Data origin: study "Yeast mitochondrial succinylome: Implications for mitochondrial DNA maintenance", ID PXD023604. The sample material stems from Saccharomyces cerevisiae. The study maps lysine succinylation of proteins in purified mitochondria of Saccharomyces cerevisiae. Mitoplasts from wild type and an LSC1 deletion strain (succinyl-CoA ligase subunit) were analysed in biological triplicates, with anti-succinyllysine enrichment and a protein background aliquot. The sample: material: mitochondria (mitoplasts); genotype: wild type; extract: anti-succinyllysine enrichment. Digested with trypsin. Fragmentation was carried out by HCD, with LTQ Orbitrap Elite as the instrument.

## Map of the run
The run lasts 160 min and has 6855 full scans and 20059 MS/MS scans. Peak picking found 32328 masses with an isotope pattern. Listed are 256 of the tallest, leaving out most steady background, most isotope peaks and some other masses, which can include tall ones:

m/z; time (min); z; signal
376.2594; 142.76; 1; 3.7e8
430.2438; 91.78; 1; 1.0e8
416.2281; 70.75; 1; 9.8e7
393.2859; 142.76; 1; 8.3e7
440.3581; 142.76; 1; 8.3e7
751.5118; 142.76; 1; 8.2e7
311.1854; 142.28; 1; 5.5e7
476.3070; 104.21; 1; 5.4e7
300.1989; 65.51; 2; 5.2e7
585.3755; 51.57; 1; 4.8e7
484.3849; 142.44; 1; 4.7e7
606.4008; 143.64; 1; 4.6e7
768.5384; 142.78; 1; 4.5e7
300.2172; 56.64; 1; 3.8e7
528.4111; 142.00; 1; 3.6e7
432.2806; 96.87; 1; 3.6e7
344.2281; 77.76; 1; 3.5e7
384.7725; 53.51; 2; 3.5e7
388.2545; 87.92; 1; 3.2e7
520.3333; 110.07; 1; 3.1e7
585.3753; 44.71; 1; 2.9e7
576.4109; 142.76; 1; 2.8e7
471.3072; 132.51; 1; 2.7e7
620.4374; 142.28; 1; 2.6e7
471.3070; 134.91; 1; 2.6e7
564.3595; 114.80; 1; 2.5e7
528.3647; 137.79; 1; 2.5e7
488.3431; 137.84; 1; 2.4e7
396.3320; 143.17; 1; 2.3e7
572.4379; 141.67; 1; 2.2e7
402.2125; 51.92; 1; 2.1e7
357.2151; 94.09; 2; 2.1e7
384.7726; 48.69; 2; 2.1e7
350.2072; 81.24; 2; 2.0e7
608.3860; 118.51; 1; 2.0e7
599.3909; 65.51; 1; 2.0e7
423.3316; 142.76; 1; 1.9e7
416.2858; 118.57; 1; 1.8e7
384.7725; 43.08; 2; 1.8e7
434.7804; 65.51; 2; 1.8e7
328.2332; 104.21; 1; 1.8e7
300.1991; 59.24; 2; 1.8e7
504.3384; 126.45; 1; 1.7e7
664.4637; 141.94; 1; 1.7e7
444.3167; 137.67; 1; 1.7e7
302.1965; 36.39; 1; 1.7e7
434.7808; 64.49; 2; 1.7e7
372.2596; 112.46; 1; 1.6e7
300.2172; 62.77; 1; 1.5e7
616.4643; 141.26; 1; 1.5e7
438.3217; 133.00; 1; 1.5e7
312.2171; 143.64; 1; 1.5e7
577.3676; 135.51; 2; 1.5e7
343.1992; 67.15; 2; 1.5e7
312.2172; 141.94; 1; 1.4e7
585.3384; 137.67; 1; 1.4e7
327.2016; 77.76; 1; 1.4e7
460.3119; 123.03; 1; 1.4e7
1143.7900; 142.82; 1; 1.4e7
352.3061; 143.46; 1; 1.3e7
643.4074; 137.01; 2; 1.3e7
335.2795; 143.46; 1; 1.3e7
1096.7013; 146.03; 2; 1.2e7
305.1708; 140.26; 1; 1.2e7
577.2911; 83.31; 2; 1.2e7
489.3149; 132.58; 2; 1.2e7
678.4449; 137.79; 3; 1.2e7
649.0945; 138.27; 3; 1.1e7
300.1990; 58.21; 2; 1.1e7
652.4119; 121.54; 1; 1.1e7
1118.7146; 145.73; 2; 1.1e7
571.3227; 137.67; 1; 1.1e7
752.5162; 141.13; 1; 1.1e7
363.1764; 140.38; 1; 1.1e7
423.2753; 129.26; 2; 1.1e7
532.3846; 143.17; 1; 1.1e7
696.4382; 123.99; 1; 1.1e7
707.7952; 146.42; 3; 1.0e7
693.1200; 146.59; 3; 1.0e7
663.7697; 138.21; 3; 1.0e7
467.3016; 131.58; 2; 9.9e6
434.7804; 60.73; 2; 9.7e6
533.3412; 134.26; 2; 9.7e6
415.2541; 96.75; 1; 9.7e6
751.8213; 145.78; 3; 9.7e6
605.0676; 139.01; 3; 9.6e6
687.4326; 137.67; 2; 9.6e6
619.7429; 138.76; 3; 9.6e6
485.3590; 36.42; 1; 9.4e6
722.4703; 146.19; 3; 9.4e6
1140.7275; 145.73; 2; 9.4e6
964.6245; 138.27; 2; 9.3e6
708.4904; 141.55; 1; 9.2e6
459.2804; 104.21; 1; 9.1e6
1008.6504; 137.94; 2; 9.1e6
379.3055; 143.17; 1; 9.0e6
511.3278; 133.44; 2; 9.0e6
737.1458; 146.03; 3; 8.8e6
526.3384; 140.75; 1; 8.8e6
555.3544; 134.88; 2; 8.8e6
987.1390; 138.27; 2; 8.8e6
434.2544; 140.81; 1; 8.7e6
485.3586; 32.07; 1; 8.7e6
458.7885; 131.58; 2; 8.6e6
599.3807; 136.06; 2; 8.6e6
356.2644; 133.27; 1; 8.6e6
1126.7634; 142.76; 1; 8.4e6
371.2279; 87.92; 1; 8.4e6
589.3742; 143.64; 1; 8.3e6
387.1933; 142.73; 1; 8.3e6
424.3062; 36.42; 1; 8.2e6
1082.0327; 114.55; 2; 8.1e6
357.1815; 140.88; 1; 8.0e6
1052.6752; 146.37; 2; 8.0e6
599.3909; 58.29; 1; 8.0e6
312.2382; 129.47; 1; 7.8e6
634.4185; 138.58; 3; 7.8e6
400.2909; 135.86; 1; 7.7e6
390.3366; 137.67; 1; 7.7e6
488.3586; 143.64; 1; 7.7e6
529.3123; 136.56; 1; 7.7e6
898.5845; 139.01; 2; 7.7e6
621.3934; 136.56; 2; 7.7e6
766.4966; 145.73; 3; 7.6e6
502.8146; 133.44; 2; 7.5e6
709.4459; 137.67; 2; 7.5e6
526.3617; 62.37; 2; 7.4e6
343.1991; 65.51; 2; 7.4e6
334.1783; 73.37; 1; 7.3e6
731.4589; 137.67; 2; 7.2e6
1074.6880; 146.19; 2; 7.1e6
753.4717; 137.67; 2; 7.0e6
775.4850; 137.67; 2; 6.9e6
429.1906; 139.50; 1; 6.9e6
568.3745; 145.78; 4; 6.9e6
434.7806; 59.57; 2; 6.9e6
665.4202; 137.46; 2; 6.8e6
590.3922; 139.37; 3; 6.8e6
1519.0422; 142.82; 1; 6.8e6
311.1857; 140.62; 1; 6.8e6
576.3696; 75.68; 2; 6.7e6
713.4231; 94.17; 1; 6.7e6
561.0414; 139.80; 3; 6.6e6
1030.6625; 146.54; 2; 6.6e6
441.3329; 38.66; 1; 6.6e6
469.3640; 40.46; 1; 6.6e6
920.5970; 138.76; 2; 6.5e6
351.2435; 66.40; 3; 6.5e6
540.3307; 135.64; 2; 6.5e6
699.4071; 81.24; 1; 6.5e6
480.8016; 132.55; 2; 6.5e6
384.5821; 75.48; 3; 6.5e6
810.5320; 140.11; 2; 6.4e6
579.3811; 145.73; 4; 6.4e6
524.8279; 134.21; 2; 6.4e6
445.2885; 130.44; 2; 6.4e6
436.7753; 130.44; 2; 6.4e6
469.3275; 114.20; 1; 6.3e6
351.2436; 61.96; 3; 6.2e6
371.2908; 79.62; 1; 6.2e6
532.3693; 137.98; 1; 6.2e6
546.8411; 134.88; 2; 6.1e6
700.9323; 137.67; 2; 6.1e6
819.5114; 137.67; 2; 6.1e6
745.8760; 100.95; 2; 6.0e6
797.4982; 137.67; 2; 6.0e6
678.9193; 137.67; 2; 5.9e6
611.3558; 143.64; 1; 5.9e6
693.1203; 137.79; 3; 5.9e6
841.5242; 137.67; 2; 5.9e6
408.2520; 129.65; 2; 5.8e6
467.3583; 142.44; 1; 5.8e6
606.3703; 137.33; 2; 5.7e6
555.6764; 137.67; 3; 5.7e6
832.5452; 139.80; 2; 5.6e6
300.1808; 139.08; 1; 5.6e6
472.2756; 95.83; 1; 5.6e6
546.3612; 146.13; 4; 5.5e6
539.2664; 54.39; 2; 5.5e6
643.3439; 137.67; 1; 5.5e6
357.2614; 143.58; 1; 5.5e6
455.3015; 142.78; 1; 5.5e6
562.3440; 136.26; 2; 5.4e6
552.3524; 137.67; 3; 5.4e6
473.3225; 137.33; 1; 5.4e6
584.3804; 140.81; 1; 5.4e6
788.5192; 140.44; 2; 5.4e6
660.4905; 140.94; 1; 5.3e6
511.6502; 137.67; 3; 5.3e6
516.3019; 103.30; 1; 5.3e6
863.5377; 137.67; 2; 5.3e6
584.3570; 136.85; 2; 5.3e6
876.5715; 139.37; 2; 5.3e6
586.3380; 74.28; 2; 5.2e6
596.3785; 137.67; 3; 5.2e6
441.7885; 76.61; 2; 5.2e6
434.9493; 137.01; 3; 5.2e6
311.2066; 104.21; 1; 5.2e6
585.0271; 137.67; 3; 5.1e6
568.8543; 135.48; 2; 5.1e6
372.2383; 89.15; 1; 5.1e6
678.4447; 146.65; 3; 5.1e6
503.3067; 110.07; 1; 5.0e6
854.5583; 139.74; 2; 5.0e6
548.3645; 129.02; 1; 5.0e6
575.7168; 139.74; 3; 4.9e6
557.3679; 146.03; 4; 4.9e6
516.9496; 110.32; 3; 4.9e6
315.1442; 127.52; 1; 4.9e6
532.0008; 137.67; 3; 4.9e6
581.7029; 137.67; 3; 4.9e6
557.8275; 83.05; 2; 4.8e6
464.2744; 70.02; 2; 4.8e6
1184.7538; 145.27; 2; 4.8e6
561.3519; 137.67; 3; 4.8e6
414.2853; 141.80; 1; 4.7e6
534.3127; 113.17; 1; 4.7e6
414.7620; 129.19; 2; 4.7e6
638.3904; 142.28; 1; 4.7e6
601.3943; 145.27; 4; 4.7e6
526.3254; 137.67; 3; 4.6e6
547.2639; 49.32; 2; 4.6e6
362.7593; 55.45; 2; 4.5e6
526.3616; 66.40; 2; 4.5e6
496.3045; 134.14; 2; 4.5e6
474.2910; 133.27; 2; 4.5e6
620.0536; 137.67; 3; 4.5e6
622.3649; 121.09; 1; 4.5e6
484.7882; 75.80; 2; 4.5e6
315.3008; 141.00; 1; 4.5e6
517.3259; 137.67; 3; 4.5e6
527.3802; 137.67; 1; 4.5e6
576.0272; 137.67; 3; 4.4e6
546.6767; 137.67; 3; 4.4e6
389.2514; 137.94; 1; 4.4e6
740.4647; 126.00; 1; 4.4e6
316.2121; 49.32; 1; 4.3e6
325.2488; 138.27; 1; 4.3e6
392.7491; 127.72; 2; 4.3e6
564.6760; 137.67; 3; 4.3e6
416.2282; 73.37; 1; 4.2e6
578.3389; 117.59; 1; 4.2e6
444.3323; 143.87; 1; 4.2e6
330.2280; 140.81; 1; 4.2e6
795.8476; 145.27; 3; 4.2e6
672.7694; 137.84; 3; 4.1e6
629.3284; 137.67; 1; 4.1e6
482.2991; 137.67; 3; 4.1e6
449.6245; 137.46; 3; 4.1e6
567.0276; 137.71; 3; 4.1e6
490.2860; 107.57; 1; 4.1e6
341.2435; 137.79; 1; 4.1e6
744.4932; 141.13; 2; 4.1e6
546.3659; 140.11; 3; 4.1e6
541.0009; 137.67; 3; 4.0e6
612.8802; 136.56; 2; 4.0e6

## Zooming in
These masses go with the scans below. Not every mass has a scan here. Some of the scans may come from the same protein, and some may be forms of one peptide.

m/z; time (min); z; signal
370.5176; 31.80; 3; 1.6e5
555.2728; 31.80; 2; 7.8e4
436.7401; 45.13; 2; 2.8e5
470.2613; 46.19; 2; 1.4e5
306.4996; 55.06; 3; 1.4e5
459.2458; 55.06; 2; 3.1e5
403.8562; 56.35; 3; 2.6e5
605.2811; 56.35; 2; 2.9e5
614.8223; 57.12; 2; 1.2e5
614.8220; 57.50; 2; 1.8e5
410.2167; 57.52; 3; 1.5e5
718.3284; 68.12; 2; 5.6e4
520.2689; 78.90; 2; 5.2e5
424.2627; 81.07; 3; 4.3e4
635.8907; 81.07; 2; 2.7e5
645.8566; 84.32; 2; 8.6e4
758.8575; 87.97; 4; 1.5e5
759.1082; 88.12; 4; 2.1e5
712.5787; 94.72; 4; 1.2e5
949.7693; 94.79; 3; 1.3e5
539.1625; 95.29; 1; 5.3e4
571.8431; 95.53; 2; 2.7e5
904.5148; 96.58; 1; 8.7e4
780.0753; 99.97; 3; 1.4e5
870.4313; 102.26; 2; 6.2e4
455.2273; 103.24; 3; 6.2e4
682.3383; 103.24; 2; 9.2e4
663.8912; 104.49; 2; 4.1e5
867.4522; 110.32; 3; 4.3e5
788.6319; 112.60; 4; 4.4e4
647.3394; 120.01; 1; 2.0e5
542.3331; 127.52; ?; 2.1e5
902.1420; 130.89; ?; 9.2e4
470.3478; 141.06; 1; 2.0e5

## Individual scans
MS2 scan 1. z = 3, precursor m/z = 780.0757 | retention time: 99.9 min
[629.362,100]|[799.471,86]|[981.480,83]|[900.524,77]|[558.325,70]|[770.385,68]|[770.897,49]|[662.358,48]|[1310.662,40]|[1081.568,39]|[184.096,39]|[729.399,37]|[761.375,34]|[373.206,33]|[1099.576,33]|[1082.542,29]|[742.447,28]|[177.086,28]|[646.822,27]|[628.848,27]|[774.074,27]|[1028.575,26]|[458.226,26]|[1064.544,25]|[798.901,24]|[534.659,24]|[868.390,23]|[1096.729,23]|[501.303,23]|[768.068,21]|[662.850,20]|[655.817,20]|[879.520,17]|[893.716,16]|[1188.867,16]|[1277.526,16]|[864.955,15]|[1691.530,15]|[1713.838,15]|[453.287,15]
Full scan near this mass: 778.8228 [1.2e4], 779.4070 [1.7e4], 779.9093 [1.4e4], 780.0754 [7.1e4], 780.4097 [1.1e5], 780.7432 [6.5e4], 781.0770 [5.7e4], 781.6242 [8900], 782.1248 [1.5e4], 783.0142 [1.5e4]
What each peak is:
ion	m/z
y2	177.086
y4	373.206
y5	501.303
y6	558.325
y7	629.362
y8	742.447
y9	799.471
y10	900.524
y11	1028.575
y12(2+)	628.848
b7	868.390
b8	981.480
b9	1082.542
b10	1310.662
b10(2+)	655.817
b12(2+)	770.385
b13(2+)	798.901
b19(2+)	1081.568
b10-18(2+)	646.822
b12-18(2+)	761.375
precursor-18(3+)	774.074
internal TK[+100.0160]Q	458.226
Peptide: EM[+15.9949]LNHNLITK[+100.0160]QTGIAGKPVSA
Conf.: 0.90

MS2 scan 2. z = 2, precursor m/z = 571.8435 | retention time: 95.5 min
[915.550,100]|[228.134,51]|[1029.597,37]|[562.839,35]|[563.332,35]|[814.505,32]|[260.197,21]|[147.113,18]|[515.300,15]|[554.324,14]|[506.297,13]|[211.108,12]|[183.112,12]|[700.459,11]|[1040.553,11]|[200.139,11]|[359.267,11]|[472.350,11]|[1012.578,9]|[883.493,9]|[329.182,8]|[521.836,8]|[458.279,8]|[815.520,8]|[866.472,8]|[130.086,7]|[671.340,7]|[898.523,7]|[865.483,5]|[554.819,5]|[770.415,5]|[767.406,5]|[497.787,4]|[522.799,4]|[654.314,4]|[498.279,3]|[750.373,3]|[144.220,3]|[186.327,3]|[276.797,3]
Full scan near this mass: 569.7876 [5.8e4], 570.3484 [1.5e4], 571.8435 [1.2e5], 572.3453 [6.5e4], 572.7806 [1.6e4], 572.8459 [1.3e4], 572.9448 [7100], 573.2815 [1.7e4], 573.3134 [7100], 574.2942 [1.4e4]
What each peak is:
ion	m/z
y1	147.113
y2	260.197
y3	359.267
y4	472.350
y5	700.459
y6	814.505
y7	915.550
y7(2+)	458.279
y8	1029.597
y8(2+)	515.300
b2	228.134
b3	329.182
b5	671.340
b7	883.493
y1-17	130.086
y7-17	898.523
y8-17	1012.578
y8-18(2+)	506.297
b2-17	211.108
b5-17	654.314
b7-18	865.483
a2	200.139
precursor-18(2+)	562.839
precursor-17(2+)	563.332
Peptide: LNTNK[+100.0160]LVIK
Conf.: 0.99

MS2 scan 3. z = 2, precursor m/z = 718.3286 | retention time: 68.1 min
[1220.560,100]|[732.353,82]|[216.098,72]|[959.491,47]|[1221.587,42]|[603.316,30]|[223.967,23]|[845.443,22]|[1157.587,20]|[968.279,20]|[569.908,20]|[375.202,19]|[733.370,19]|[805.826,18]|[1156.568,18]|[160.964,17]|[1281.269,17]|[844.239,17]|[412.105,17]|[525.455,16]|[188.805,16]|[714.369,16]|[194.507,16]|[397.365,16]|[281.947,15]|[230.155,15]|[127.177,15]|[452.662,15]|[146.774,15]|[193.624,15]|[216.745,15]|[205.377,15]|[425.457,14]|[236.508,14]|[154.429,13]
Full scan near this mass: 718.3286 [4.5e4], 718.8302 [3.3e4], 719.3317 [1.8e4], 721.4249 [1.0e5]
What each peak is:
ion	m/z
y3	375.202
y5	603.316
y6	732.353
y7	845.443
y8	959.491
y11	1220.560
b2	216.098
y11-64	1156.568
Peptide: SQGGM[+15.9949]NIEEVAER
Conf.: 0.99

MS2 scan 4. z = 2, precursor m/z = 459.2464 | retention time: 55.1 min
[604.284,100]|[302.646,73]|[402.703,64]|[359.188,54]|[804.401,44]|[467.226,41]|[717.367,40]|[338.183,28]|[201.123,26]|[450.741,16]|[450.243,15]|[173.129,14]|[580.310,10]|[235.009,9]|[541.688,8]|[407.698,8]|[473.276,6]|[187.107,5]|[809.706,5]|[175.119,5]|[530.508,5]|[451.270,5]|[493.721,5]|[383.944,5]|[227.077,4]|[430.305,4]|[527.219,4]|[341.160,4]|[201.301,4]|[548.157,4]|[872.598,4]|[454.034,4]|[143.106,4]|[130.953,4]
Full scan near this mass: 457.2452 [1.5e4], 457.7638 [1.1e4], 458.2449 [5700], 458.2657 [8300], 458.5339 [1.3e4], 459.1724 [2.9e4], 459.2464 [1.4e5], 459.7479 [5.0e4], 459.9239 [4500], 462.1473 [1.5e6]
What each peak is:
ion	m/z
y1	175.119
y2	338.183
y3	467.226
y4	604.284
y4(2+)	302.646
y5	717.367
y5(2+)	359.188
y6	804.401
y6(2+)	402.703
b2	201.123
b4	451.270
b5	580.310
a2	173.129
precursor-18(2+)	450.243
precursor-18(2+) 13C	450.741
Peptide: LSIHEYR
Conf.: 0.99

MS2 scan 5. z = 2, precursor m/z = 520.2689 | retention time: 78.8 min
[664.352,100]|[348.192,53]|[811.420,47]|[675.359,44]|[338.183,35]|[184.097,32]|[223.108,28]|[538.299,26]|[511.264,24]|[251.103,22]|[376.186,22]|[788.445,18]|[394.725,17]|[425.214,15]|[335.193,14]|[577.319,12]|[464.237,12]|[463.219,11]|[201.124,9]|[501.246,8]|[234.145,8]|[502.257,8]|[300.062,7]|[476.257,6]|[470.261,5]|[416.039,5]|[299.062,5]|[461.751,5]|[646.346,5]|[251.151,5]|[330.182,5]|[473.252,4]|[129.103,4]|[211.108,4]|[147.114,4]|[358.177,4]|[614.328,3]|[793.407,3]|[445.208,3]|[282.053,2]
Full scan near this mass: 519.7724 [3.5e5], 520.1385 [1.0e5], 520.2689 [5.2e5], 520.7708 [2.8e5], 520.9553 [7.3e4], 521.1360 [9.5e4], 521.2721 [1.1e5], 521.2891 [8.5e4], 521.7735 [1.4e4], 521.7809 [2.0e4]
What each peak is:
ion	m/z
y1	147.114
y2	234.145
y3	335.193
y4	464.237
y5	577.319
y6	664.352
y7	811.420
b2	376.186
b3	463.219
y1-18	129.103
y6-18	646.346
y7-18	793.407
b2-18	358.177
b3-18	445.208
a1	201.124
a2	348.192
precursor-18(2+)	511.264
Peptide: K[+100.0160]FSIETSK
Conf.: 0.99

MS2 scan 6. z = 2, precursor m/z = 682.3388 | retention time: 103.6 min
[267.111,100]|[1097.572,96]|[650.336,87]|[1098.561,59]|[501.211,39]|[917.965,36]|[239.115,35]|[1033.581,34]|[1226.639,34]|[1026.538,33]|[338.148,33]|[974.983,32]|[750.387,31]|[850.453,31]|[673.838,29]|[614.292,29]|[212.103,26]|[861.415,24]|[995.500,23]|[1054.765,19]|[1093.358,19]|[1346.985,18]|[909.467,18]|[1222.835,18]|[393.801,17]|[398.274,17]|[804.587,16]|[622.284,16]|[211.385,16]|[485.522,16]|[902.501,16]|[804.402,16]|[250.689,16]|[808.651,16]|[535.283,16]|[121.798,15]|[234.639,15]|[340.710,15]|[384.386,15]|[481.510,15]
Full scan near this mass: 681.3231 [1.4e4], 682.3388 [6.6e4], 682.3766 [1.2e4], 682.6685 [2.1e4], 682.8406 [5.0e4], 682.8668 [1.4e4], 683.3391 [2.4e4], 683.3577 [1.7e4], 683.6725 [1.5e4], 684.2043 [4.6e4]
What each peak is:
ion	m/z
y6	750.387
y8	1026.538
y9	1097.572
b2	267.111
b3	338.148
b4	501.211
b5	614.292
y9-64	1033.581
a2	239.115
Peptide: HEAYLSILM[+15.9949]DR
Conf.: 0.90

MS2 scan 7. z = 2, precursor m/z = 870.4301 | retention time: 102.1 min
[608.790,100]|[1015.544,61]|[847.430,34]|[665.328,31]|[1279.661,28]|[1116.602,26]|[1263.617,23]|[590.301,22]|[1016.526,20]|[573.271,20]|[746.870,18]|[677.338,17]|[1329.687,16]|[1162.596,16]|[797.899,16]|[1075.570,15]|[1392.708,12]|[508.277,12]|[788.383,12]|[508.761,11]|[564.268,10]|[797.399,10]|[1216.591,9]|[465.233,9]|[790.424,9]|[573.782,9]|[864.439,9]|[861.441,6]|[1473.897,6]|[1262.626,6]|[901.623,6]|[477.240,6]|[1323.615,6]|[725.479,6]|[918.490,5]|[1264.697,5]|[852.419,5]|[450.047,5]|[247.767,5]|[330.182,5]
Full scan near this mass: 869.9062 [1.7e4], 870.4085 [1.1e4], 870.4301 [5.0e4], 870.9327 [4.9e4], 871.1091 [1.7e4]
What each peak is:
ion	m/z
y5	590.301
y6	677.338
y7	790.424
y8	847.430
y9	1075.570
y10	1162.596
y11	1263.617
y12	1392.708
b4	477.240
b6	665.328
b14(2+)	797.399
y5-17	573.271
b3-18	330.182
b14-18(2+)	788.383
precursor-18(2+)	861.441
b14(2+) 13C	797.899
Peptide: FSIETSK[+100.0160]GLSPQM[+15.9949]AK
Conf.: 0.90

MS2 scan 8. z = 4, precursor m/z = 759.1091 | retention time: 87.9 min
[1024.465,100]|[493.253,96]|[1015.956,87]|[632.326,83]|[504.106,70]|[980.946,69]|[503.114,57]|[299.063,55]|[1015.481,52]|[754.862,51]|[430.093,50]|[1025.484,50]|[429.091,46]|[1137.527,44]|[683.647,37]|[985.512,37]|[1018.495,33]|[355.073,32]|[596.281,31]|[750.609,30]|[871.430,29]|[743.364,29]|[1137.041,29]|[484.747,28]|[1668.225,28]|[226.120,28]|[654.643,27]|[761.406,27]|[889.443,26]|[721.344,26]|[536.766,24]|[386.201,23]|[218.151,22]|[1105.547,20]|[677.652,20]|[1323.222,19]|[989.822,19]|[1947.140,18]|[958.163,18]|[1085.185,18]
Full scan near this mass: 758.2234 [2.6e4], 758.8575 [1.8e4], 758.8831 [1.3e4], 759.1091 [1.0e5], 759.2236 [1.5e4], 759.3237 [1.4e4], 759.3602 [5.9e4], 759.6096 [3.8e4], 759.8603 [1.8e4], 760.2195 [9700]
What each peak is:
ion	m/z
y2	218.151
y6	632.326
y9	985.512
y9(2+)	493.253
y10(2+)	536.766
b10(2+)	596.281
b17(2+)	980.946
b18(2+)	1024.465
y7-17	743.364
y8-17	871.430
y9-17(2+)	484.747
y20-17(2+)	1137.041
b3-17	226.120
b18-17(2+)	1015.956
Peptide: GKGHFDTGYK[+100.0160]SGVHM[+15.9949]IESPQQAEDVAK via the M+1 peak
Conf.: 0.35
Alternative assignments: GK[+100.0160]GHFDTGYKSGVHM[+15.9949]IESPQQAEDVAK via the M+1 peak 0.05

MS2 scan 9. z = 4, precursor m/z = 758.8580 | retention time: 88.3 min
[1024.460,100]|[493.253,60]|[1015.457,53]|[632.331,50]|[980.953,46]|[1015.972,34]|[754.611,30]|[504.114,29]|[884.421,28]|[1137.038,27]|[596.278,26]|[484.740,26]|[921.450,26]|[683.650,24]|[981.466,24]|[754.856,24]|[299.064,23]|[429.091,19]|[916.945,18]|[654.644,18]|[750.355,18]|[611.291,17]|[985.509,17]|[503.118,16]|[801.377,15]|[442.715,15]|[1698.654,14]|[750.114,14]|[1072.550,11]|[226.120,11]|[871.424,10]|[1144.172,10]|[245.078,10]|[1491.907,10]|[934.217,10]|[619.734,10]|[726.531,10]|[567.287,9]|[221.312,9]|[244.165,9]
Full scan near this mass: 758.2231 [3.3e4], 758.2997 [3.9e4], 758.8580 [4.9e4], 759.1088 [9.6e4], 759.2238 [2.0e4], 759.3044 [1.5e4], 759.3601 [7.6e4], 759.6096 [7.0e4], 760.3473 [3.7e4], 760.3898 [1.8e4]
What each peak is:
ion	m/z
y6	632.331
y9	985.509
y9(2+)	493.253
y10	1072.550
y17(2+)	921.450
b10(2+)	596.278
b16(3+)	611.291
b17(2+)	980.953
b18(2+)	1024.460
b20(2+)	1137.038
y8-17	871.424
y9-17(2+)	484.740
b3-17	226.120
b18-18(2+)	1015.457
b18-17(2+)	1015.972
precursor-17(4+)	754.611
internal ED	245.078
precursor-17(4+) 13C	754.856
Peptide: GKGHFDTGYK[+100.0160]SGVHM[+15.9949]IESPQQAEDVAK
Conf.: 0.50
Alternative assignments: GK[+100.0160]GHFDTGYKSGVHM[+15.9949]IESPQQAEDVAK 0.10

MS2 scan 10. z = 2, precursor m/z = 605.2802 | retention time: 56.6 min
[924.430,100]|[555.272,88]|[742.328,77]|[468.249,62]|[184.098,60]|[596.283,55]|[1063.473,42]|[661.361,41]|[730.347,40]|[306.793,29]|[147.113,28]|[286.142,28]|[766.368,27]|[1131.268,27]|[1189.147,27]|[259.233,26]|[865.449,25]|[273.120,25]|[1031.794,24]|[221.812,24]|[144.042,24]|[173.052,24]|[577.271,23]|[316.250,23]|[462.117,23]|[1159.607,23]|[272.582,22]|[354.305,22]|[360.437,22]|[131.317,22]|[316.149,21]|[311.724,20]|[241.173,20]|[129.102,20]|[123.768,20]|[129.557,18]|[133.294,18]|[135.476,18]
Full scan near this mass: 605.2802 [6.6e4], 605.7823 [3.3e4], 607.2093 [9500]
What each peak is:
ion	m/z
y1	147.113
y4	468.249
y6	730.347
y8	924.430
b2	286.142
b6	742.328
y1-18	129.102
precursor-18(2+)	596.283
Peptide: GK[+100.0160]GHFDTGYK
Conf.: 0.90

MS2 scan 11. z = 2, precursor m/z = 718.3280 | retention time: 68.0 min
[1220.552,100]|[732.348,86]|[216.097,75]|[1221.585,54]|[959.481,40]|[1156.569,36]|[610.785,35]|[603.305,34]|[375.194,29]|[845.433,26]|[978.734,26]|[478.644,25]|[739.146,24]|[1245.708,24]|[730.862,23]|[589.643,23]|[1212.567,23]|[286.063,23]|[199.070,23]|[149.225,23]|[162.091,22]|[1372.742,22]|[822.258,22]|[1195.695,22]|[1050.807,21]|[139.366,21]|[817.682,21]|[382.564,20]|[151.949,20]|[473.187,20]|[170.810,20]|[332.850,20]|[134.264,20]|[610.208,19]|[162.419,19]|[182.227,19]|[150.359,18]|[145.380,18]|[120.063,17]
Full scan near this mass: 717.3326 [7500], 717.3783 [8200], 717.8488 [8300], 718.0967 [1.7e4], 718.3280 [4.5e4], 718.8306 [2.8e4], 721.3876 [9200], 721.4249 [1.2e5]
Same precursor as scan 3 and at about the same time. The peaks in common include that scan's b2, y3, y5, y6, y7, y8 and y11.
What each peak is:
ion	m/z
y3	375.194
y5	603.305
y6	732.348
y7	845.433
y8	959.481
y11	1220.552
y11(2+)	610.785
b2	216.097
b2-17	199.070
Peptide: SQGGM[+15.9949]NIEEVAER
Conf.: 0.99

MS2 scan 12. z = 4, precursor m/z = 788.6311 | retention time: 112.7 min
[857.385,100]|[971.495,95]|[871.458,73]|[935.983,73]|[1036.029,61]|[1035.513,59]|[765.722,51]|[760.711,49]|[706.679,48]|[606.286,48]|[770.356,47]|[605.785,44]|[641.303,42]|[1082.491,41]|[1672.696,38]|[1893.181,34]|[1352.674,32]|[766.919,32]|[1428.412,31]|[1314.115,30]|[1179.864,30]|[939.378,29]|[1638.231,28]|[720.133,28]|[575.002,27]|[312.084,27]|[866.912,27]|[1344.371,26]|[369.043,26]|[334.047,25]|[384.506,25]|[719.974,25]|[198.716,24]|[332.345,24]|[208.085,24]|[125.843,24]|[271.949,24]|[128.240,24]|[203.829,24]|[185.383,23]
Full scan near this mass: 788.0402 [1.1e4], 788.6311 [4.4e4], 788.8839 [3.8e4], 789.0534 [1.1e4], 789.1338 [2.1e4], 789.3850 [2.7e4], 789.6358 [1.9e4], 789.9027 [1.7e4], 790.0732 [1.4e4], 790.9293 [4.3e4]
What each peak is:
ion	m/z
y14(2+)	871.458
y15(2+)	935.983
y16(2+)	971.495
y17(2+)	1035.513
y19(3+)	765.722
b6	641.303
b7	770.356
b8	857.385
b10	1082.491
b11(2+)	605.785
b11(2+) 13C	606.286
Peptide: SGVHM[+15.9949]IESPQQAEDVAKEM[+15.9949]LNHNLITK[+100.0160]
Conf.: 0.75
Alternative assignments: SGVHM[+15.9949]IESPQQAEDVAK[+100.0160]EM[+15.9949]LNHNLITK 0.15

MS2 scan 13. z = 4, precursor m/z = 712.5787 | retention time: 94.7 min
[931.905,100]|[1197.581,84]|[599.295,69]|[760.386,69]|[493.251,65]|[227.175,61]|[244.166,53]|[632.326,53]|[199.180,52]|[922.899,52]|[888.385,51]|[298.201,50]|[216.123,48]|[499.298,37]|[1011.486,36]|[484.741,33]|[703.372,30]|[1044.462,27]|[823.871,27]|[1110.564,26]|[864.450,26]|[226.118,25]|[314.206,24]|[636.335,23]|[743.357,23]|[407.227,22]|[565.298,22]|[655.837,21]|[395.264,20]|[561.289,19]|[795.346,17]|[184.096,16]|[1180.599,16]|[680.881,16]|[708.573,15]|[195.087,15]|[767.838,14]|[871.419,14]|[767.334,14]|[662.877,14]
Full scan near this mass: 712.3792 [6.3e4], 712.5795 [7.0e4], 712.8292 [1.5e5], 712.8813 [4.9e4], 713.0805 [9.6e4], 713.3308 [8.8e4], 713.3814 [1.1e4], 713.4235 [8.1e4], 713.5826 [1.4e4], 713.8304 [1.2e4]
What each peak is:
ion	m/z
y5	561.289
y6	632.326
y7	760.386
y9(2+)	493.251
b2	195.087
b13(2+)	767.334
b14(2+)	823.871
b15(2+)	888.385
b16(2+)	931.905
b18(2+)	1044.462
y7-17	743.357
y8-17	871.419
y9-17(2+)	484.741
b16-18(2+)	922.899
internal PQ	226.118
b13(2+) 13C	767.838
Peptide: GHFDTGYK[+100.0160]SGVHM[+15.9949]IESPQQAEDVAK
Conf.: 0.90

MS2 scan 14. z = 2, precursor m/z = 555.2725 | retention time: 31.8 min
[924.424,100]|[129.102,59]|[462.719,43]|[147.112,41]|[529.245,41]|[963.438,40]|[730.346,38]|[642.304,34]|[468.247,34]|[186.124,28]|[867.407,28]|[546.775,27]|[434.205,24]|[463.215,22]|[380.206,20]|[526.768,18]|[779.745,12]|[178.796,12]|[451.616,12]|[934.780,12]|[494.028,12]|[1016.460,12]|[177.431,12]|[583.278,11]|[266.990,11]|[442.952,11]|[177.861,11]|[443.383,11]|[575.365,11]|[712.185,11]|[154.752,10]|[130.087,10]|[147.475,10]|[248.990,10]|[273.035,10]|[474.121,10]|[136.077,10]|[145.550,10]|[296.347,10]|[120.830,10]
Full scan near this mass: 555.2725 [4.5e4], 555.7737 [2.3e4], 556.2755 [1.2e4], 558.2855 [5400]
Relative to scan 10, this peptide measures about 100.02 Da lighter. Shared peaks include that scan's y1, y4, y6 and y8. Shifted by that mass: that scan's b2 to 186.124, b6 to 642.304.
What each peak is:
ion	m/z
y1	147.112
y4	468.247
y5	583.278
y6	730.346
y7	867.407
y7(2+)	434.205
y8	924.424
y8(2+)	462.719
y9(2+)	526.768
b2	186.124
b4	380.206
b6	642.304
b9	963.438
y1-18	129.102
y1-17	130.087
Y immonium	136.077
Peptide: GKGHFDTGYK
Conf.: 0.99

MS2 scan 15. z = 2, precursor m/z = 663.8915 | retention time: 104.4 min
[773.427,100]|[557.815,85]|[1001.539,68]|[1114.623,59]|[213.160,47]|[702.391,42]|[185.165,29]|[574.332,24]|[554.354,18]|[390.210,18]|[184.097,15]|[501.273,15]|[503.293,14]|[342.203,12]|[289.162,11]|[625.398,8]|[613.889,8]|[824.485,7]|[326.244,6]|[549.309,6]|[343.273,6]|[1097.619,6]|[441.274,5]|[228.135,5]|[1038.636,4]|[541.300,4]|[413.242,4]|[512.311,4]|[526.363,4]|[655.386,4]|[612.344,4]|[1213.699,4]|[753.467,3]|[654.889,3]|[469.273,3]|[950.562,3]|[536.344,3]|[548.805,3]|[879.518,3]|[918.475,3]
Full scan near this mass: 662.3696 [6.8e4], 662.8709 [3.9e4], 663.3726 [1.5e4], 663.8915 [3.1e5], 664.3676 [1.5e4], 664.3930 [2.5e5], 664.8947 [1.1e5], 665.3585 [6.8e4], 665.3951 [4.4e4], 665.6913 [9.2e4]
What each peak is:
ion	m/z
y3	289.162
y4	390.210
y5	503.293
y6	574.332
y7	702.391
y8	773.427
y9	1001.539
y9(2+)	501.273
y10	1114.623
y10(2+)	557.815
y11	1213.699
b2	213.160
b3	326.244
b4	554.354
b5	625.398
b7	824.485
y10-18(2+)	548.805
b4-18	536.344
a2	185.165
a4	526.363
precursor-18(2+)	654.889
internal IK[+100.0160]	342.203
internal IK[+100.0160]A	413.242
internal VIK[+100.0160]	441.274
internal VIK[+100.0160]A	512.311
internal IK[+100.0160]AQ	541.300
precursor-18(2+) 13C	655.386
Peptide: LVIK[+100.0160]AQALTGGR
Conf.: 0.99

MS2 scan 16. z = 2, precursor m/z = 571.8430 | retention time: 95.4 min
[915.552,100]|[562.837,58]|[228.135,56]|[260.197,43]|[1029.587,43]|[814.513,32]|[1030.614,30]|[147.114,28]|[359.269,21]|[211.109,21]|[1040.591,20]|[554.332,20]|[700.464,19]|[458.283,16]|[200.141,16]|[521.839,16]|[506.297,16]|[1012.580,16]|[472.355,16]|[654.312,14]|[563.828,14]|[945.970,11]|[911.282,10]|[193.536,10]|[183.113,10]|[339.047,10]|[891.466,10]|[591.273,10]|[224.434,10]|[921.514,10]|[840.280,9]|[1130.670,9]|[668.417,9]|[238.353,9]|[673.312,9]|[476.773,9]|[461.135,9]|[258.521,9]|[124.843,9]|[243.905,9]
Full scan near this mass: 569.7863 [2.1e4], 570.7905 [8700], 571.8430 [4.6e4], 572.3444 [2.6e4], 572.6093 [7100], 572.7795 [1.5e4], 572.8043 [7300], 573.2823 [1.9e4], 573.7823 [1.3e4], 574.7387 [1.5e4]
The same precursor as scan 2 and at about the same time. Shared peaks include scan 2's y2, y3, y4, y5, y6, y7, y7(2+) and y8.
What each peak is:
ion	m/z
y1	147.114
y2	260.197
y3	359.269
y4	472.355
y5	700.464
y6	814.513
y7	915.552
y7(2+)	458.283
y8	1029.587
b2	228.135
y8-17	1012.580
y8-18(2+)	506.297
b2-17	211.109
b5-17	654.312
a2	200.141
precursor-18(2+)	562.837
Peptide: LNTNK[+100.0160]LVIK
Conf.: 0.99

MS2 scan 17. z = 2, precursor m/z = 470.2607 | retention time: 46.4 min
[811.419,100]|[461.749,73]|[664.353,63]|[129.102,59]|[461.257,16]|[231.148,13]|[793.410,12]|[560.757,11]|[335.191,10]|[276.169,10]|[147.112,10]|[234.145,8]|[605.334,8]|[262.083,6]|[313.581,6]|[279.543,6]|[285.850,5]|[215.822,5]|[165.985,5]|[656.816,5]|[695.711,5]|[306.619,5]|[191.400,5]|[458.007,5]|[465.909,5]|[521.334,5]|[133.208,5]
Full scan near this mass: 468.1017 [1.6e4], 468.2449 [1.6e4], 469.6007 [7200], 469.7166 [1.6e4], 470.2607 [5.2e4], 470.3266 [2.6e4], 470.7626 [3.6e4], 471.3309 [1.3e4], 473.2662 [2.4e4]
Against scan 5, the neutral mass is about 100.02 Da lighter. The peaks in common include that scan's y1, y2, y3, y6 and y7. Moved by the same mass: that scan's b2 to 276.169.
What each peak is:
ion	m/z
y1	147.112
y2	234.145
y3	335.191
y6	664.353
y7	811.419
b2	276.169
b5	605.334
b7	793.410
y1-18	129.102
precursor-18(2+)	461.257
precursor-17(2+)	461.749
Peptide: KFSIETSK
Conf.: 0.99

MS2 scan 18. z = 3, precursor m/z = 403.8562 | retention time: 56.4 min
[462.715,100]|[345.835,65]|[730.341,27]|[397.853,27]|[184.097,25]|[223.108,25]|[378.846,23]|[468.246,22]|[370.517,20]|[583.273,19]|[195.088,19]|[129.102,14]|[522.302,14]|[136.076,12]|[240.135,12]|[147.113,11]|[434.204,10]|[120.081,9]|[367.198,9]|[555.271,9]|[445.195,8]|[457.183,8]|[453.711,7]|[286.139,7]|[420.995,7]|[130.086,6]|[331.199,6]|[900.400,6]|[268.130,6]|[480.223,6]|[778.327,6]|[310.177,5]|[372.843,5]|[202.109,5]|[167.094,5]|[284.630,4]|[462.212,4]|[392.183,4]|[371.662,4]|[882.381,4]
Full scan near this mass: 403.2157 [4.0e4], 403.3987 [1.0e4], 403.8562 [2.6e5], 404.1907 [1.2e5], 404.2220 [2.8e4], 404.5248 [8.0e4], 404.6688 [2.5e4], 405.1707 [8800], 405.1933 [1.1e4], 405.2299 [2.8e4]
Same neutral mass as scan 10, at another charge and at about the same time. Shared peaks include that scan's b2, y1, y4 and y6.
What each peak is:
ion	m/z
y1	147.113
y2	310.177
y3	367.198
y4	468.246
y5	583.273
y6	730.341
y7(2+)	434.204
y8(2+)	462.715
b2	286.139
b4	480.223
b6(2+)	371.662
y1-18	129.102
y1-17	130.086
y8-18(2+)	453.711
b2-18	268.130
b4-18	462.212
b8-18	882.381
precursor-18(3+)	397.853
internal GH-28	167.094
internal GH	195.088
internal GHFD	457.183
F immonium	120.081
Y immonium	136.076
Peptide: GK[+100.0160]GHFDTGYK
Conf.: 0.99

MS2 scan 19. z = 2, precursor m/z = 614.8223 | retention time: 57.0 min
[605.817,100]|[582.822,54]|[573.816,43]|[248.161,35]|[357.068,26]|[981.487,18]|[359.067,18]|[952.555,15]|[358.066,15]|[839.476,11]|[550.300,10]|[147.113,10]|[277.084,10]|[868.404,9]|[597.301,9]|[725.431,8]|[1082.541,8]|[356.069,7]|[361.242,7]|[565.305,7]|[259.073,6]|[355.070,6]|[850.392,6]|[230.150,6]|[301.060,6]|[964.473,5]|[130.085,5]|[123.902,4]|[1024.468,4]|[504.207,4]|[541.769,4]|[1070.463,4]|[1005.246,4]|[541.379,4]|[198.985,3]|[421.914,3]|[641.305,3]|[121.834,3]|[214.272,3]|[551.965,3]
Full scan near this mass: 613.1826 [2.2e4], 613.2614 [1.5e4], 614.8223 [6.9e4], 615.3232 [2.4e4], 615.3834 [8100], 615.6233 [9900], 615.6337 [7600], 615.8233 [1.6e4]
Against scan 1, the neutral mass is about 1109.58 Da lighter. The peaks in common include that scan's b7, b8 and b9.
What each peak is:
ion	m/z
y1	147.113
y2	248.161
y3	361.242
y6	725.431
y7	839.476
y8	952.555
y9(2+)	550.300
b2	277.084
b4	504.207
b7	868.404
b8	981.487
b9	1082.541
b9(2+)	541.769
y1-17	130.085
y2-18	230.150
b2-18	259.073
b7-18	850.392
b8-17	964.473
precursor-64(2+)	582.822
precursor-18(2+)	605.817
Peptide: EM[+15.9949]LNHNLITK
Conf.: 0.99

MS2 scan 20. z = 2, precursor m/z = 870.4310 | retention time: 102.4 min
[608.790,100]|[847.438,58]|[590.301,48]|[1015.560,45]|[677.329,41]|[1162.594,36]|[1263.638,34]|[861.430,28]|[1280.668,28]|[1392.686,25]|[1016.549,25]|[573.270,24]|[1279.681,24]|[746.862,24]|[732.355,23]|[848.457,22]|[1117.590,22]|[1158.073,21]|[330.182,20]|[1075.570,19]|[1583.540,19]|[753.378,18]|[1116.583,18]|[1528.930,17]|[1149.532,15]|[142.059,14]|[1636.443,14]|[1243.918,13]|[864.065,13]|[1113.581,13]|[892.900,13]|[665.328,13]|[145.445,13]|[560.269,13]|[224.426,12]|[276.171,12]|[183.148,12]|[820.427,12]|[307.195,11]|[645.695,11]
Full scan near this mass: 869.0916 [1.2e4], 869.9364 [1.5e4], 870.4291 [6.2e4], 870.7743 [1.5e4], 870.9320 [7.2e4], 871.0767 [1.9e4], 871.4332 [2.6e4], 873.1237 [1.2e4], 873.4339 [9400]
The same precursor as scan 7 and at about the same time. The peaks in common include that scan's b6, y5, y6, y8, y9, y10, y11 and y12.
What each peak is:
ion	m/z
y5	590.301
y6	677.329
y8	847.438
y9	1075.570
y10	1162.594
y11	1263.638
y12	1392.686
y13(2+)	753.378
b6	665.328
y5-17	573.270
b3-18	330.182
b5-18	560.269
precursor-18(2+)	861.430
Peptide: FSIETSK[+100.0160]GLSPQM[+15.9949]AK
Conf.: 0.99

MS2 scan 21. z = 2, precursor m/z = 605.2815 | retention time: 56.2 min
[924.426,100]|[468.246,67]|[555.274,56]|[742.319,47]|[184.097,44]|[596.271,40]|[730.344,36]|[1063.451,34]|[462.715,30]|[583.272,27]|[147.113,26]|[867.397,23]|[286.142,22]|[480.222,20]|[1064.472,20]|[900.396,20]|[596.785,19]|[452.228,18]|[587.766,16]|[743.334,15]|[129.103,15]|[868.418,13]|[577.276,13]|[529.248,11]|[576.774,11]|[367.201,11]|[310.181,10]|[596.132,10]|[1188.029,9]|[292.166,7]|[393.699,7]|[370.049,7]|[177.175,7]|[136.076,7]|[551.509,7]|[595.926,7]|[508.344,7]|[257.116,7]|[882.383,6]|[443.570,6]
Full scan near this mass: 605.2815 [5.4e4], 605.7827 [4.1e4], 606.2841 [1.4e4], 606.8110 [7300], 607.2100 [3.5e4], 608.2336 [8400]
The same neutral mass as scan 18, at another charge and at about the same time. The peaks in common include that scan's b4, y1, y2, y3, y4, y5, y6 and y8(2+).
What each peak is:
ion	m/z
y1	147.113
y2	310.181
y3	367.201
y4	468.246
y5	583.272
y6	730.344
y7	867.397
y8	924.426
y8(2+)	462.715
y9(2+)	576.774
b2	286.142
b4	480.222
b6	742.319
b8	900.396
b9	1063.451
y1-18	129.103
y2-18	292.166
b8-18	882.383
a4	452.228
precursor-18(2+)	596.271
Y immonium	136.076
y9(2+) 13C	577.276
Peptide: GK[+100.0160]GHFDTGYK
Conf.: 0.99

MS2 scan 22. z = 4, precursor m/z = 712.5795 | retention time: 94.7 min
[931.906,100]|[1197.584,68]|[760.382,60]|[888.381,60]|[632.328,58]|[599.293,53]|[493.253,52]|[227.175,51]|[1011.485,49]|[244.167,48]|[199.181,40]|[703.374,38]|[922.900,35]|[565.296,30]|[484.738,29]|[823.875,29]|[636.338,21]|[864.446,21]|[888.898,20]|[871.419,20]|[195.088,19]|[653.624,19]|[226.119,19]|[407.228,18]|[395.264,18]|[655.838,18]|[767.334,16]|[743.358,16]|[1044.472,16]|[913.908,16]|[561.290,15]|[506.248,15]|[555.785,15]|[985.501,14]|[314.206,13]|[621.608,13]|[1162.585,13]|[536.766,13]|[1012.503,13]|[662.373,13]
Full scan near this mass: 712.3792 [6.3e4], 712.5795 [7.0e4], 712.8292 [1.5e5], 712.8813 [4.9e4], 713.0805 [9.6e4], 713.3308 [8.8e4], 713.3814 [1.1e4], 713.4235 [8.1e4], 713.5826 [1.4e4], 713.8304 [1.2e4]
Same precursor as scan 13 and at about the same time. Recurring here: that scan's b14(2+), b15(2+), b16(2+), b18(2+), y5, y6, y7 and y9(2+).
What each peak is:
ion	m/z
y5	561.290
y6	632.328
y7	760.382
y9	985.501
y9(2+)	493.253
y10(2+)	536.766
b2	195.088
b13(2+)	767.334
b14(2+)	823.875
b15(2+)	888.381
b16(2+)	931.906
b16(3+)	621.608
b18(2+)	1044.472
y7-17	743.358
y8-17	871.419
y9-17(2+)	484.738
b16-18(2+)	922.900
internal PQ	226.119
Peptide: GHFDTGYK[+100.0160]SGVHM[+15.9949]IESPQQAEDVAK
Conf.: 0.90

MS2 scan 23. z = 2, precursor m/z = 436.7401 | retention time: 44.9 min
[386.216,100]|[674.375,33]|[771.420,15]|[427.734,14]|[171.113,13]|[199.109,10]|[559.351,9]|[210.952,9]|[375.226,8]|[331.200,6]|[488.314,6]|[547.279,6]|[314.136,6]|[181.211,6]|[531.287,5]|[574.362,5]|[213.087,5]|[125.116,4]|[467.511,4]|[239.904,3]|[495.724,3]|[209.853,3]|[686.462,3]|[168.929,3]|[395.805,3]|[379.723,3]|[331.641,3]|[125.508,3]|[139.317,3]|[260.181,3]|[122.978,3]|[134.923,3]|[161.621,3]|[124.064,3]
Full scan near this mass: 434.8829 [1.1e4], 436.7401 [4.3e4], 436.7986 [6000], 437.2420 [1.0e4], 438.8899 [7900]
What each peak is:
ion	m/z
y2	375.226
y3	488.314
y4	559.351
y5	674.375
y6	771.420
y6(2+)	386.216
b2	199.109
b3	314.136
a2	171.113
precursor-18(2+)	427.734
internal PD	213.087
Peptide: TPDAIK[+100.0160]K
Conf.: 0.80
Alternative assignments: TPDAIKK[+100.0160] 0.15

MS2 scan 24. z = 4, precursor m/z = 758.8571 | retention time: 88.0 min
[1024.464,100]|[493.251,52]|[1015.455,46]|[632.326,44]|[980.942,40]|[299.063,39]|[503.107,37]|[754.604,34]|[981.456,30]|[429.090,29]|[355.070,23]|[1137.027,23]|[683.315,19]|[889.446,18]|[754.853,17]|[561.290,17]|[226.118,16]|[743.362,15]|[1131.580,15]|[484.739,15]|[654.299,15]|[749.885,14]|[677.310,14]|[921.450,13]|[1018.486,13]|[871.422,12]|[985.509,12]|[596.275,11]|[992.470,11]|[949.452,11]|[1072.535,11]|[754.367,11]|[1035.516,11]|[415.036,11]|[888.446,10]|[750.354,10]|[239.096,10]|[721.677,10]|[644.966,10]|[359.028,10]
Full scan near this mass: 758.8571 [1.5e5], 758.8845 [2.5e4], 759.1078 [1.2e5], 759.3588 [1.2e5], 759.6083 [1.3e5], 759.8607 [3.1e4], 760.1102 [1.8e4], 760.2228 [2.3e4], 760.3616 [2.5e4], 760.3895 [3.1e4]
Relative to scan 22, the neutral mass is about 185.11 Da heavier. The peaks in common include that scan's y5, y6, y9 and y9(2+). Shifted by that mass, divided by the ion's charge: that scan's b15(2+) to 980.942 (b17(2+) here), b16(2+) to 1024.464 (b18(2+) here), b16(3+) to 683.315 (b18(3+) here), b18(2+) to 1137.027 (b20(2+) here).
What each peak is:
ion	m/z
y5	561.290
y6	632.326
y8	888.446
y9	985.509
y9(2+)	493.251
y10	1072.535
y17(2+)	921.450
y26(3+)	992.470
b10(2+)	596.275
b17(2+)	980.942
b17(3+)	654.299
b18(2+)	1024.464
b18(3+)	683.315
b20(2+)	1137.027
y7-17	743.362
y8-17	871.422
y9-17(2+)	484.739
y17-64(2+)	889.446
b18-18(2+)	1015.455
precursor-18(4+)	754.367
precursor-17(4+)	754.604
internal PQ	226.118
precursor-17(4+) 13C	754.853
Peptide: GK[+100.0160]GHFDTGYKSGVHM[+15.9949]IESPQQAEDVAK
Conf.: 0.50
Alternative assignments: GKGHFDTGYK[+100.0160]SGVHM[+15.9949]IESPQQAEDVAK 0.35

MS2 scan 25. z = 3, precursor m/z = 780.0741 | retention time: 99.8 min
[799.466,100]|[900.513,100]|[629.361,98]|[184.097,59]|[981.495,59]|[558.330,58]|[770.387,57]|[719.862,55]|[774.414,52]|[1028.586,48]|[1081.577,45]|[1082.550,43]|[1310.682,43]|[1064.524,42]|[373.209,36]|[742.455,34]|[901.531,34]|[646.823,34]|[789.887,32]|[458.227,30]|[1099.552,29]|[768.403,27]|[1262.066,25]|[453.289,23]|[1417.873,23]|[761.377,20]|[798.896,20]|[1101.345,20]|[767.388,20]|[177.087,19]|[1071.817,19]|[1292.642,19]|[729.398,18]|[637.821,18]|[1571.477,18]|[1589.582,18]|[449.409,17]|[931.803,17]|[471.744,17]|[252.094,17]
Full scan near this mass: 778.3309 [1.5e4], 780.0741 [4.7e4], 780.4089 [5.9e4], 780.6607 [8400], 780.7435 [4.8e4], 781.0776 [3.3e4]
The same precursor as scan 1 and at about the same time. Shared peaks include scan 1's y2, y4, y6, y7, y8, y9, y10 and y11.
What each peak is:
ion	m/z
y2	177.087
y4	373.209
y6	558.330
y7	629.361
y8	742.455
y9	799.466
y10	900.513
y11	1028.586
b8	981.495
b9	1082.550
b11(2+)	719.862
b12(2+)	770.387
b13(2+)	798.896
b19(2+)	1081.577
b9-18	1064.524
b10-18	1292.642
b10-18(2+)	646.823
b12-18(2+)	761.377
b13-18(2+)	789.887
precursor-17(3+)	774.414
internal TK[+100.0160]Q	458.227
Peptide: EM[+15.9949]LNHNLITK[+100.0160]QTGIAGKPVSA
Conf.: 0.90

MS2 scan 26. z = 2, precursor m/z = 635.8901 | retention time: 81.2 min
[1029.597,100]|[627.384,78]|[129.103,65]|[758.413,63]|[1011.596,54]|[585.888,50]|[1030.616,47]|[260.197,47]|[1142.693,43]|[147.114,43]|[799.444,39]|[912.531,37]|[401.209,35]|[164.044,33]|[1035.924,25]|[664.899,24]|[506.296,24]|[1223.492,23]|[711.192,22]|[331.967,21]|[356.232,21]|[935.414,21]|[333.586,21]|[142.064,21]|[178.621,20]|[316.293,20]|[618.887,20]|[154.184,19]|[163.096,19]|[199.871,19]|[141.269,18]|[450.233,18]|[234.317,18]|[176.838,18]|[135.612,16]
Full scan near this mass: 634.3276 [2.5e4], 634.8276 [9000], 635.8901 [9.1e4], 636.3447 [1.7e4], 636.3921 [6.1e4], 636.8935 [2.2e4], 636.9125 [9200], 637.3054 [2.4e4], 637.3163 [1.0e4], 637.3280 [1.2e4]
Relative to scan 2, this peptide measures about 128.09 Da heavier. Shared peaks include scan 2's y1, y2 and y8. Shifted by that mass: scan 2's b2 to 356.232 (b3 here), b5 to 799.444 (b6 here), b7 to 1011.596 (b8 here).
What each peak is:
ion	m/z
y1	147.114
y2	260.197
y8	1029.597
y9	1142.693
b3	356.232
b6	799.444
b7	912.531
b8	1011.596
b8(2+)	506.296
y1-18	129.103
precursor-17(2+)	627.384
Peptide: KLNTNK[+100.0160]LVIK
Conf.: 0.99

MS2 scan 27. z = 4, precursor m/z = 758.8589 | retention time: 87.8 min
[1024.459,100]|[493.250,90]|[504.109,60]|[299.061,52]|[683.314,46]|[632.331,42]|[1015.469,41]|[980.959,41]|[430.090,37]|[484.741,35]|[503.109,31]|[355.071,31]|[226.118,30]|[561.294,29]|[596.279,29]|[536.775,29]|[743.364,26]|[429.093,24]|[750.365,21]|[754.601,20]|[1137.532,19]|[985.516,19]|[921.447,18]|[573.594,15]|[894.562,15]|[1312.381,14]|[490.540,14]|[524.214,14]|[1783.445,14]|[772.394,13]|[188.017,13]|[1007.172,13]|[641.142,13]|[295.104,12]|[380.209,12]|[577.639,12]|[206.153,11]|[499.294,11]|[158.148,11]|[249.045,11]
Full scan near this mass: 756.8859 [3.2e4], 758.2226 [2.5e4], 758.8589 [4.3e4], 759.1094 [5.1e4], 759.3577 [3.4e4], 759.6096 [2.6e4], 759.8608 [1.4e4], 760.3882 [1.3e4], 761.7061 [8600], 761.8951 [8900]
Compared with scan 22, this peptide measures about 185.12 Da heavier. Recurring here: that scan's y5, y6, y9, y9(2+) and y10(2+). Shifted by that mass, divided by the ion's charge: that scan's b2 to 380.209 (b4 here), b15(2+) to 980.959 (b17(2+) here), b16(2+) to 1024.459 (b18(2+) here), b16(3+) to 683.314 (b18(3+) here).
What each peak is:
ion	m/z
y5	561.294
y6	632.331
y9	985.516
y9(2+)	493.250
y10(2+)	536.775
y17(2+)	921.447
b4	380.209
b10(2+)	596.279
b15(3+)	573.594
b17(2+)	980.959
b18(2+)	1024.459
b18(3+)	683.314
y7-17	743.364
y9-17(2+)	484.741
b3-17	226.118
b18-18(2+)	1015.469
precursor-17(4+)	754.601
Peptide: GKGHFDTGYK[+100.0160]SGVHM[+15.9949]IESPQQAEDVAK
Conf.: 0.75
Alternative assignments: GK[+100.0160]GHFDTGYKSGVHM[+15.9949]IESPQQAEDVAK 0.10

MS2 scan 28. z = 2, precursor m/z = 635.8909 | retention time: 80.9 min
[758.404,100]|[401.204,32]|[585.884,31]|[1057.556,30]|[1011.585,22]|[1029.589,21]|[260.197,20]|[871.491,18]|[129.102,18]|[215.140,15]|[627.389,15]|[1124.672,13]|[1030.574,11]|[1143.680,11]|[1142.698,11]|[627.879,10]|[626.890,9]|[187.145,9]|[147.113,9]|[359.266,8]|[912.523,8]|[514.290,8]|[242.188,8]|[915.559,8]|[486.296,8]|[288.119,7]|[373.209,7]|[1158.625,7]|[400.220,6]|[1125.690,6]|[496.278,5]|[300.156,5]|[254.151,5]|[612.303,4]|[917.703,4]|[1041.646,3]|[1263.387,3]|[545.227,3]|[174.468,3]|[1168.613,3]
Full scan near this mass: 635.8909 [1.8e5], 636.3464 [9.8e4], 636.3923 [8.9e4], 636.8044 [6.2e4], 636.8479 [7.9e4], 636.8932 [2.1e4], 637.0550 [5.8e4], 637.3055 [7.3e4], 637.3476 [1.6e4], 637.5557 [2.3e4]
The same precursor as scan 26 and at about the same time. Shared peaks include scan 26's b7, b8, y1, y2, y8 and y9.
What each peak is:
ion	m/z
y1	147.113
y2	260.197
y3	359.266
y7	915.559
y8	1029.589
y9	1142.698
b2	242.188
b6(2+)	400.220
b7	912.523
b8	1011.585
b9	1124.672
y1-18	129.102
precursor-18(2+)	626.890
precursor-17(2+)	627.389
Peptide: KLNTNK[+100.0160]LVIK
Conf.: 0.99

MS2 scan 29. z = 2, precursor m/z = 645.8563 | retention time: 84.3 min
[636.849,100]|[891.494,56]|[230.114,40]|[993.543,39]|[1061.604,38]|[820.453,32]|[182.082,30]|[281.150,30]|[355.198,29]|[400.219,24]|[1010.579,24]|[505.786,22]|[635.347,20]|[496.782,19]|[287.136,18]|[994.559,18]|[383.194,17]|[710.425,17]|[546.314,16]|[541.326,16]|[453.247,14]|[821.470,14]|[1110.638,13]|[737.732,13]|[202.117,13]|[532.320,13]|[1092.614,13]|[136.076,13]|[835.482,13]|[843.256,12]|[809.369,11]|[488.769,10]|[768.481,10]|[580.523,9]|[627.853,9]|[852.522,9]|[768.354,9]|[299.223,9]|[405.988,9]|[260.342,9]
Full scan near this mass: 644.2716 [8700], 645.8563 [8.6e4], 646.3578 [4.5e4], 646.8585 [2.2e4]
What each peak is:
ion	m/z
y1	182.082
y2	281.150
y6	635.347
y8	820.453
y9	891.494
y11	1061.604
b2	230.114
b3	287.136
b4	400.219
b11(2+)	505.786
b4-17	383.194
b5-18	453.247
b11-17	993.543
b11-18(2+)	496.782
b12-17	1092.614
b12-18(2+)	546.314
a2	202.117
precursor-18(2+)	636.849
internal PVSA	355.198
Y immonium	136.076
Peptide: QTGIAGKPVSAVY
Conf.: 0.99

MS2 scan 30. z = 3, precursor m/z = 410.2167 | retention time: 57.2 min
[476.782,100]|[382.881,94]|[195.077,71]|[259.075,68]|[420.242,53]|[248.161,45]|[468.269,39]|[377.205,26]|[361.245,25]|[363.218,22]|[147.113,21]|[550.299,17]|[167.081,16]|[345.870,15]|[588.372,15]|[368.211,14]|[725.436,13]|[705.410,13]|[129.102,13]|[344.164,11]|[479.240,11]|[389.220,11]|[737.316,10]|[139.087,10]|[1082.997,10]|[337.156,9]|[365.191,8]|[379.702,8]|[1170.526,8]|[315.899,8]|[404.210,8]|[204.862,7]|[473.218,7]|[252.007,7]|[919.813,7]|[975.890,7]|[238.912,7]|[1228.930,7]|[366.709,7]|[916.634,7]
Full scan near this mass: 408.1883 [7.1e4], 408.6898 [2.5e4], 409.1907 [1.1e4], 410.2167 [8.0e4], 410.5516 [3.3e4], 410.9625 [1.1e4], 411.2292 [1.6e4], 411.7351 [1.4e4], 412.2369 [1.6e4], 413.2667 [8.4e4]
Same neutral mass as scan 19, at another charge and at about the same time. Shared peaks include that scan's y1, y2, y3, y6 and y9(2+).
What each peak is:
ion	m/z
y1	147.113
y2	248.161
y3	361.245
y5	588.372
y6	725.436
y6(2+)	363.218
y7(2+)	420.242
y8(2+)	476.782
y9(2+)	550.299
y1-18	129.102
y8-17(2+)	468.269
b2-18	259.075
precursor-18(3+)	404.210
internal LNH	365.191
internal LNHN	479.240
Peptide: EM[+15.9949]LNHNLITK
Conf.: 0.99

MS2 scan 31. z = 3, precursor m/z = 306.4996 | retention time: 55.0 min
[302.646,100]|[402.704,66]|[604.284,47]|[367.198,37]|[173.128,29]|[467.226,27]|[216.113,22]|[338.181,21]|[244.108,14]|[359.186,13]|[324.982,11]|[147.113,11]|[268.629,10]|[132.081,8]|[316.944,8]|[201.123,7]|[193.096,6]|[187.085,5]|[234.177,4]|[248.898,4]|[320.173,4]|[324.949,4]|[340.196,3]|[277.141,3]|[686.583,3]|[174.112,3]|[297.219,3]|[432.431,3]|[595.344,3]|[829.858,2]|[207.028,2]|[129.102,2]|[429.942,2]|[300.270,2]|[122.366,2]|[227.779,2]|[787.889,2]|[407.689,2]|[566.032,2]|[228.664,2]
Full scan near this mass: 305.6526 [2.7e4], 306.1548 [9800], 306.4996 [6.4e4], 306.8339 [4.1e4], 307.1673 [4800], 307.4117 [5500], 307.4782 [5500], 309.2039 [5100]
Same neutral mass as scan 4, at another charge and at about the same time. The peaks in common include that scan's b2, y2, y3, y4, y4(2+), y5(2+) and y6(2+).
What each peak is:
ion	m/z
y2	338.181
y3	467.226
y4	604.284
y4(2+)	302.646
y5(2+)	359.186
y6(2+)	402.704
b2	201.123
y2-18	320.173
a2	173.128
Peptide: LSIHEYR
Conf.: 0.99

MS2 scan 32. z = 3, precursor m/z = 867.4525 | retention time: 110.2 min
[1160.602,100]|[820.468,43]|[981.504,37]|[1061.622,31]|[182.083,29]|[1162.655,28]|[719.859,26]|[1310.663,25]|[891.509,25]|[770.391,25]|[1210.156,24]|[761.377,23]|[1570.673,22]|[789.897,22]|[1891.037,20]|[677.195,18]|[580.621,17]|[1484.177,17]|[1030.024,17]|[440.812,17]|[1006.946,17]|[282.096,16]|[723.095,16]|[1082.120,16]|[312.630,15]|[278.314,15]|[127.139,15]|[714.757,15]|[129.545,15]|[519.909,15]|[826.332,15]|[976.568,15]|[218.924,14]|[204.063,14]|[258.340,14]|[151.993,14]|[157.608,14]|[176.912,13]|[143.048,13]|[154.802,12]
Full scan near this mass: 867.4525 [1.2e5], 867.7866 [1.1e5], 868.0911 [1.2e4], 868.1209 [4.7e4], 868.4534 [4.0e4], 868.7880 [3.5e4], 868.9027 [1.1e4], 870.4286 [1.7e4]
What each peak is:
ion	m/z
y1	182.083
y8	820.468
y9	891.509
y11	1061.622
y12	1162.655
b8	981.504
b10	1310.663
b11(2+)	719.859
b12(2+)	770.391
b21(2+)	1160.602
b22(2+)	1210.156
b5-17(2+)	312.630
b12-18(2+)	761.377
b13-18(2+)	789.897
Peptide: EM[+15.9949]LNHNLITK[+100.0160]QTGIAGKPVSAVY
Conf.: 0.40

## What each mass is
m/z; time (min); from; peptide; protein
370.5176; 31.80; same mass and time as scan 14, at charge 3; GKGHFDTGYK; LSC2
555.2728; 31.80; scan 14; GKGHFDTGYK; LSC2
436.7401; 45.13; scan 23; TPDAIK[+100.0160]K (site uncertain); LSC2
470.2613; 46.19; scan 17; KFSIETSK; LSC2
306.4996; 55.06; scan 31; LSIHEYR; LSC2
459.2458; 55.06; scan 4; LSIHEYR; LSC2
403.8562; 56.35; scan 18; GK[+100.0160]GHFDTGYK; LSC2
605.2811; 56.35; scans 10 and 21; GK[+100.0160]GHFDTGYK; LSC2
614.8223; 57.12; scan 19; EM[+15.9949]LNHNLITK; LSC2
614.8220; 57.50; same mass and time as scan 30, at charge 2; EM[+15.9949]LNHNLITK; LSC2
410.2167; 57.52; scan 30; EM[+15.9949]LNHNLITK; LSC2
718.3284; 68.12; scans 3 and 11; SQGGM[+15.9949]NIEEVAER; LSC2
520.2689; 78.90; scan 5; K[+100.0160]FSIETSK; LSC2
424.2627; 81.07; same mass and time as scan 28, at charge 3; KLNTNK[+100.0160]LVIK; LSC2
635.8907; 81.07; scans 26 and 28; KLNTNK[+100.0160]LVIK; LSC2
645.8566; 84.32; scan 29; QTGIAGKPVSAVY; LSC2
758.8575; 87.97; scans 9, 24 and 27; GKGHFDTGYK[+100.0160]SGVHM[+15.9949]IESPQQAEDVAK (site uncertain); LSC2
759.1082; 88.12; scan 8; GKGHFDTGYK[+100.0160]SGVHM[+15.9949]IESPQQAEDVAK via the M+1 peak (only a guess); LSC2, if the peptide is right
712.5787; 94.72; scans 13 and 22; GHFDTGYK[+100.0160]SGVHM[+15.9949]IESPQQAEDVAK; LSC2
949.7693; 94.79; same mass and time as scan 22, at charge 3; GHFDTGYK[+100.0160]SGVHM[+15.9949]IESPQQAEDVAK; LSC2
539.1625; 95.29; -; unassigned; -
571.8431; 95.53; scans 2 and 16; LNTNK[+100.0160]LVIK; LSC2
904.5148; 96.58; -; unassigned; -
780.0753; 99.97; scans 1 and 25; EM[+15.9949]LNHNLITK[+100.0160]QTGIAGKPVSA; LSC2
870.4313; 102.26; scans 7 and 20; FSIETSK[+100.0160]GLSPQM[+15.9949]AK; LSC2
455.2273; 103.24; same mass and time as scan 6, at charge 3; HEAYLSILM[+15.9949]DR; LSC2
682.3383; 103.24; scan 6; HEAYLSILM[+15.9949]DR; LSC2
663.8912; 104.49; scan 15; LVIK[+100.0160]AQALTGGR; LSC2
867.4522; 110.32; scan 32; EM[+15.9949]LNHNLITK[+100.0160]QTGIAGKPVSAVY (only a guess); LSC2, if the peptide is right
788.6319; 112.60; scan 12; SGVHM[+15.9949]IESPQQAEDVAKEM[+15.9949]LNHNLITK[+100.0160] (site uncertain); LSC2
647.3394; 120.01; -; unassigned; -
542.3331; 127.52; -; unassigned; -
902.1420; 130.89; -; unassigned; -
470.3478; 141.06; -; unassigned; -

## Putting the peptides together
- Scans 1, 2, 3, 4, 5, 6, 7, 10, 11, 12, 13, 14, 15, 16, 17, 18, 19, 20, 21, 22, 23, 24, 25, 26, 27, 28, 29, 30 and 31: 16 peptides of Succinate--CoA ligase [ADP-forming] subunit beta, mitochondrial (LSC2, P53312). These scans cover residues 31-37, 67-134, 143-153 and 164-198 of its 427 residues. Scans 8, 9 and 32 may belong here too.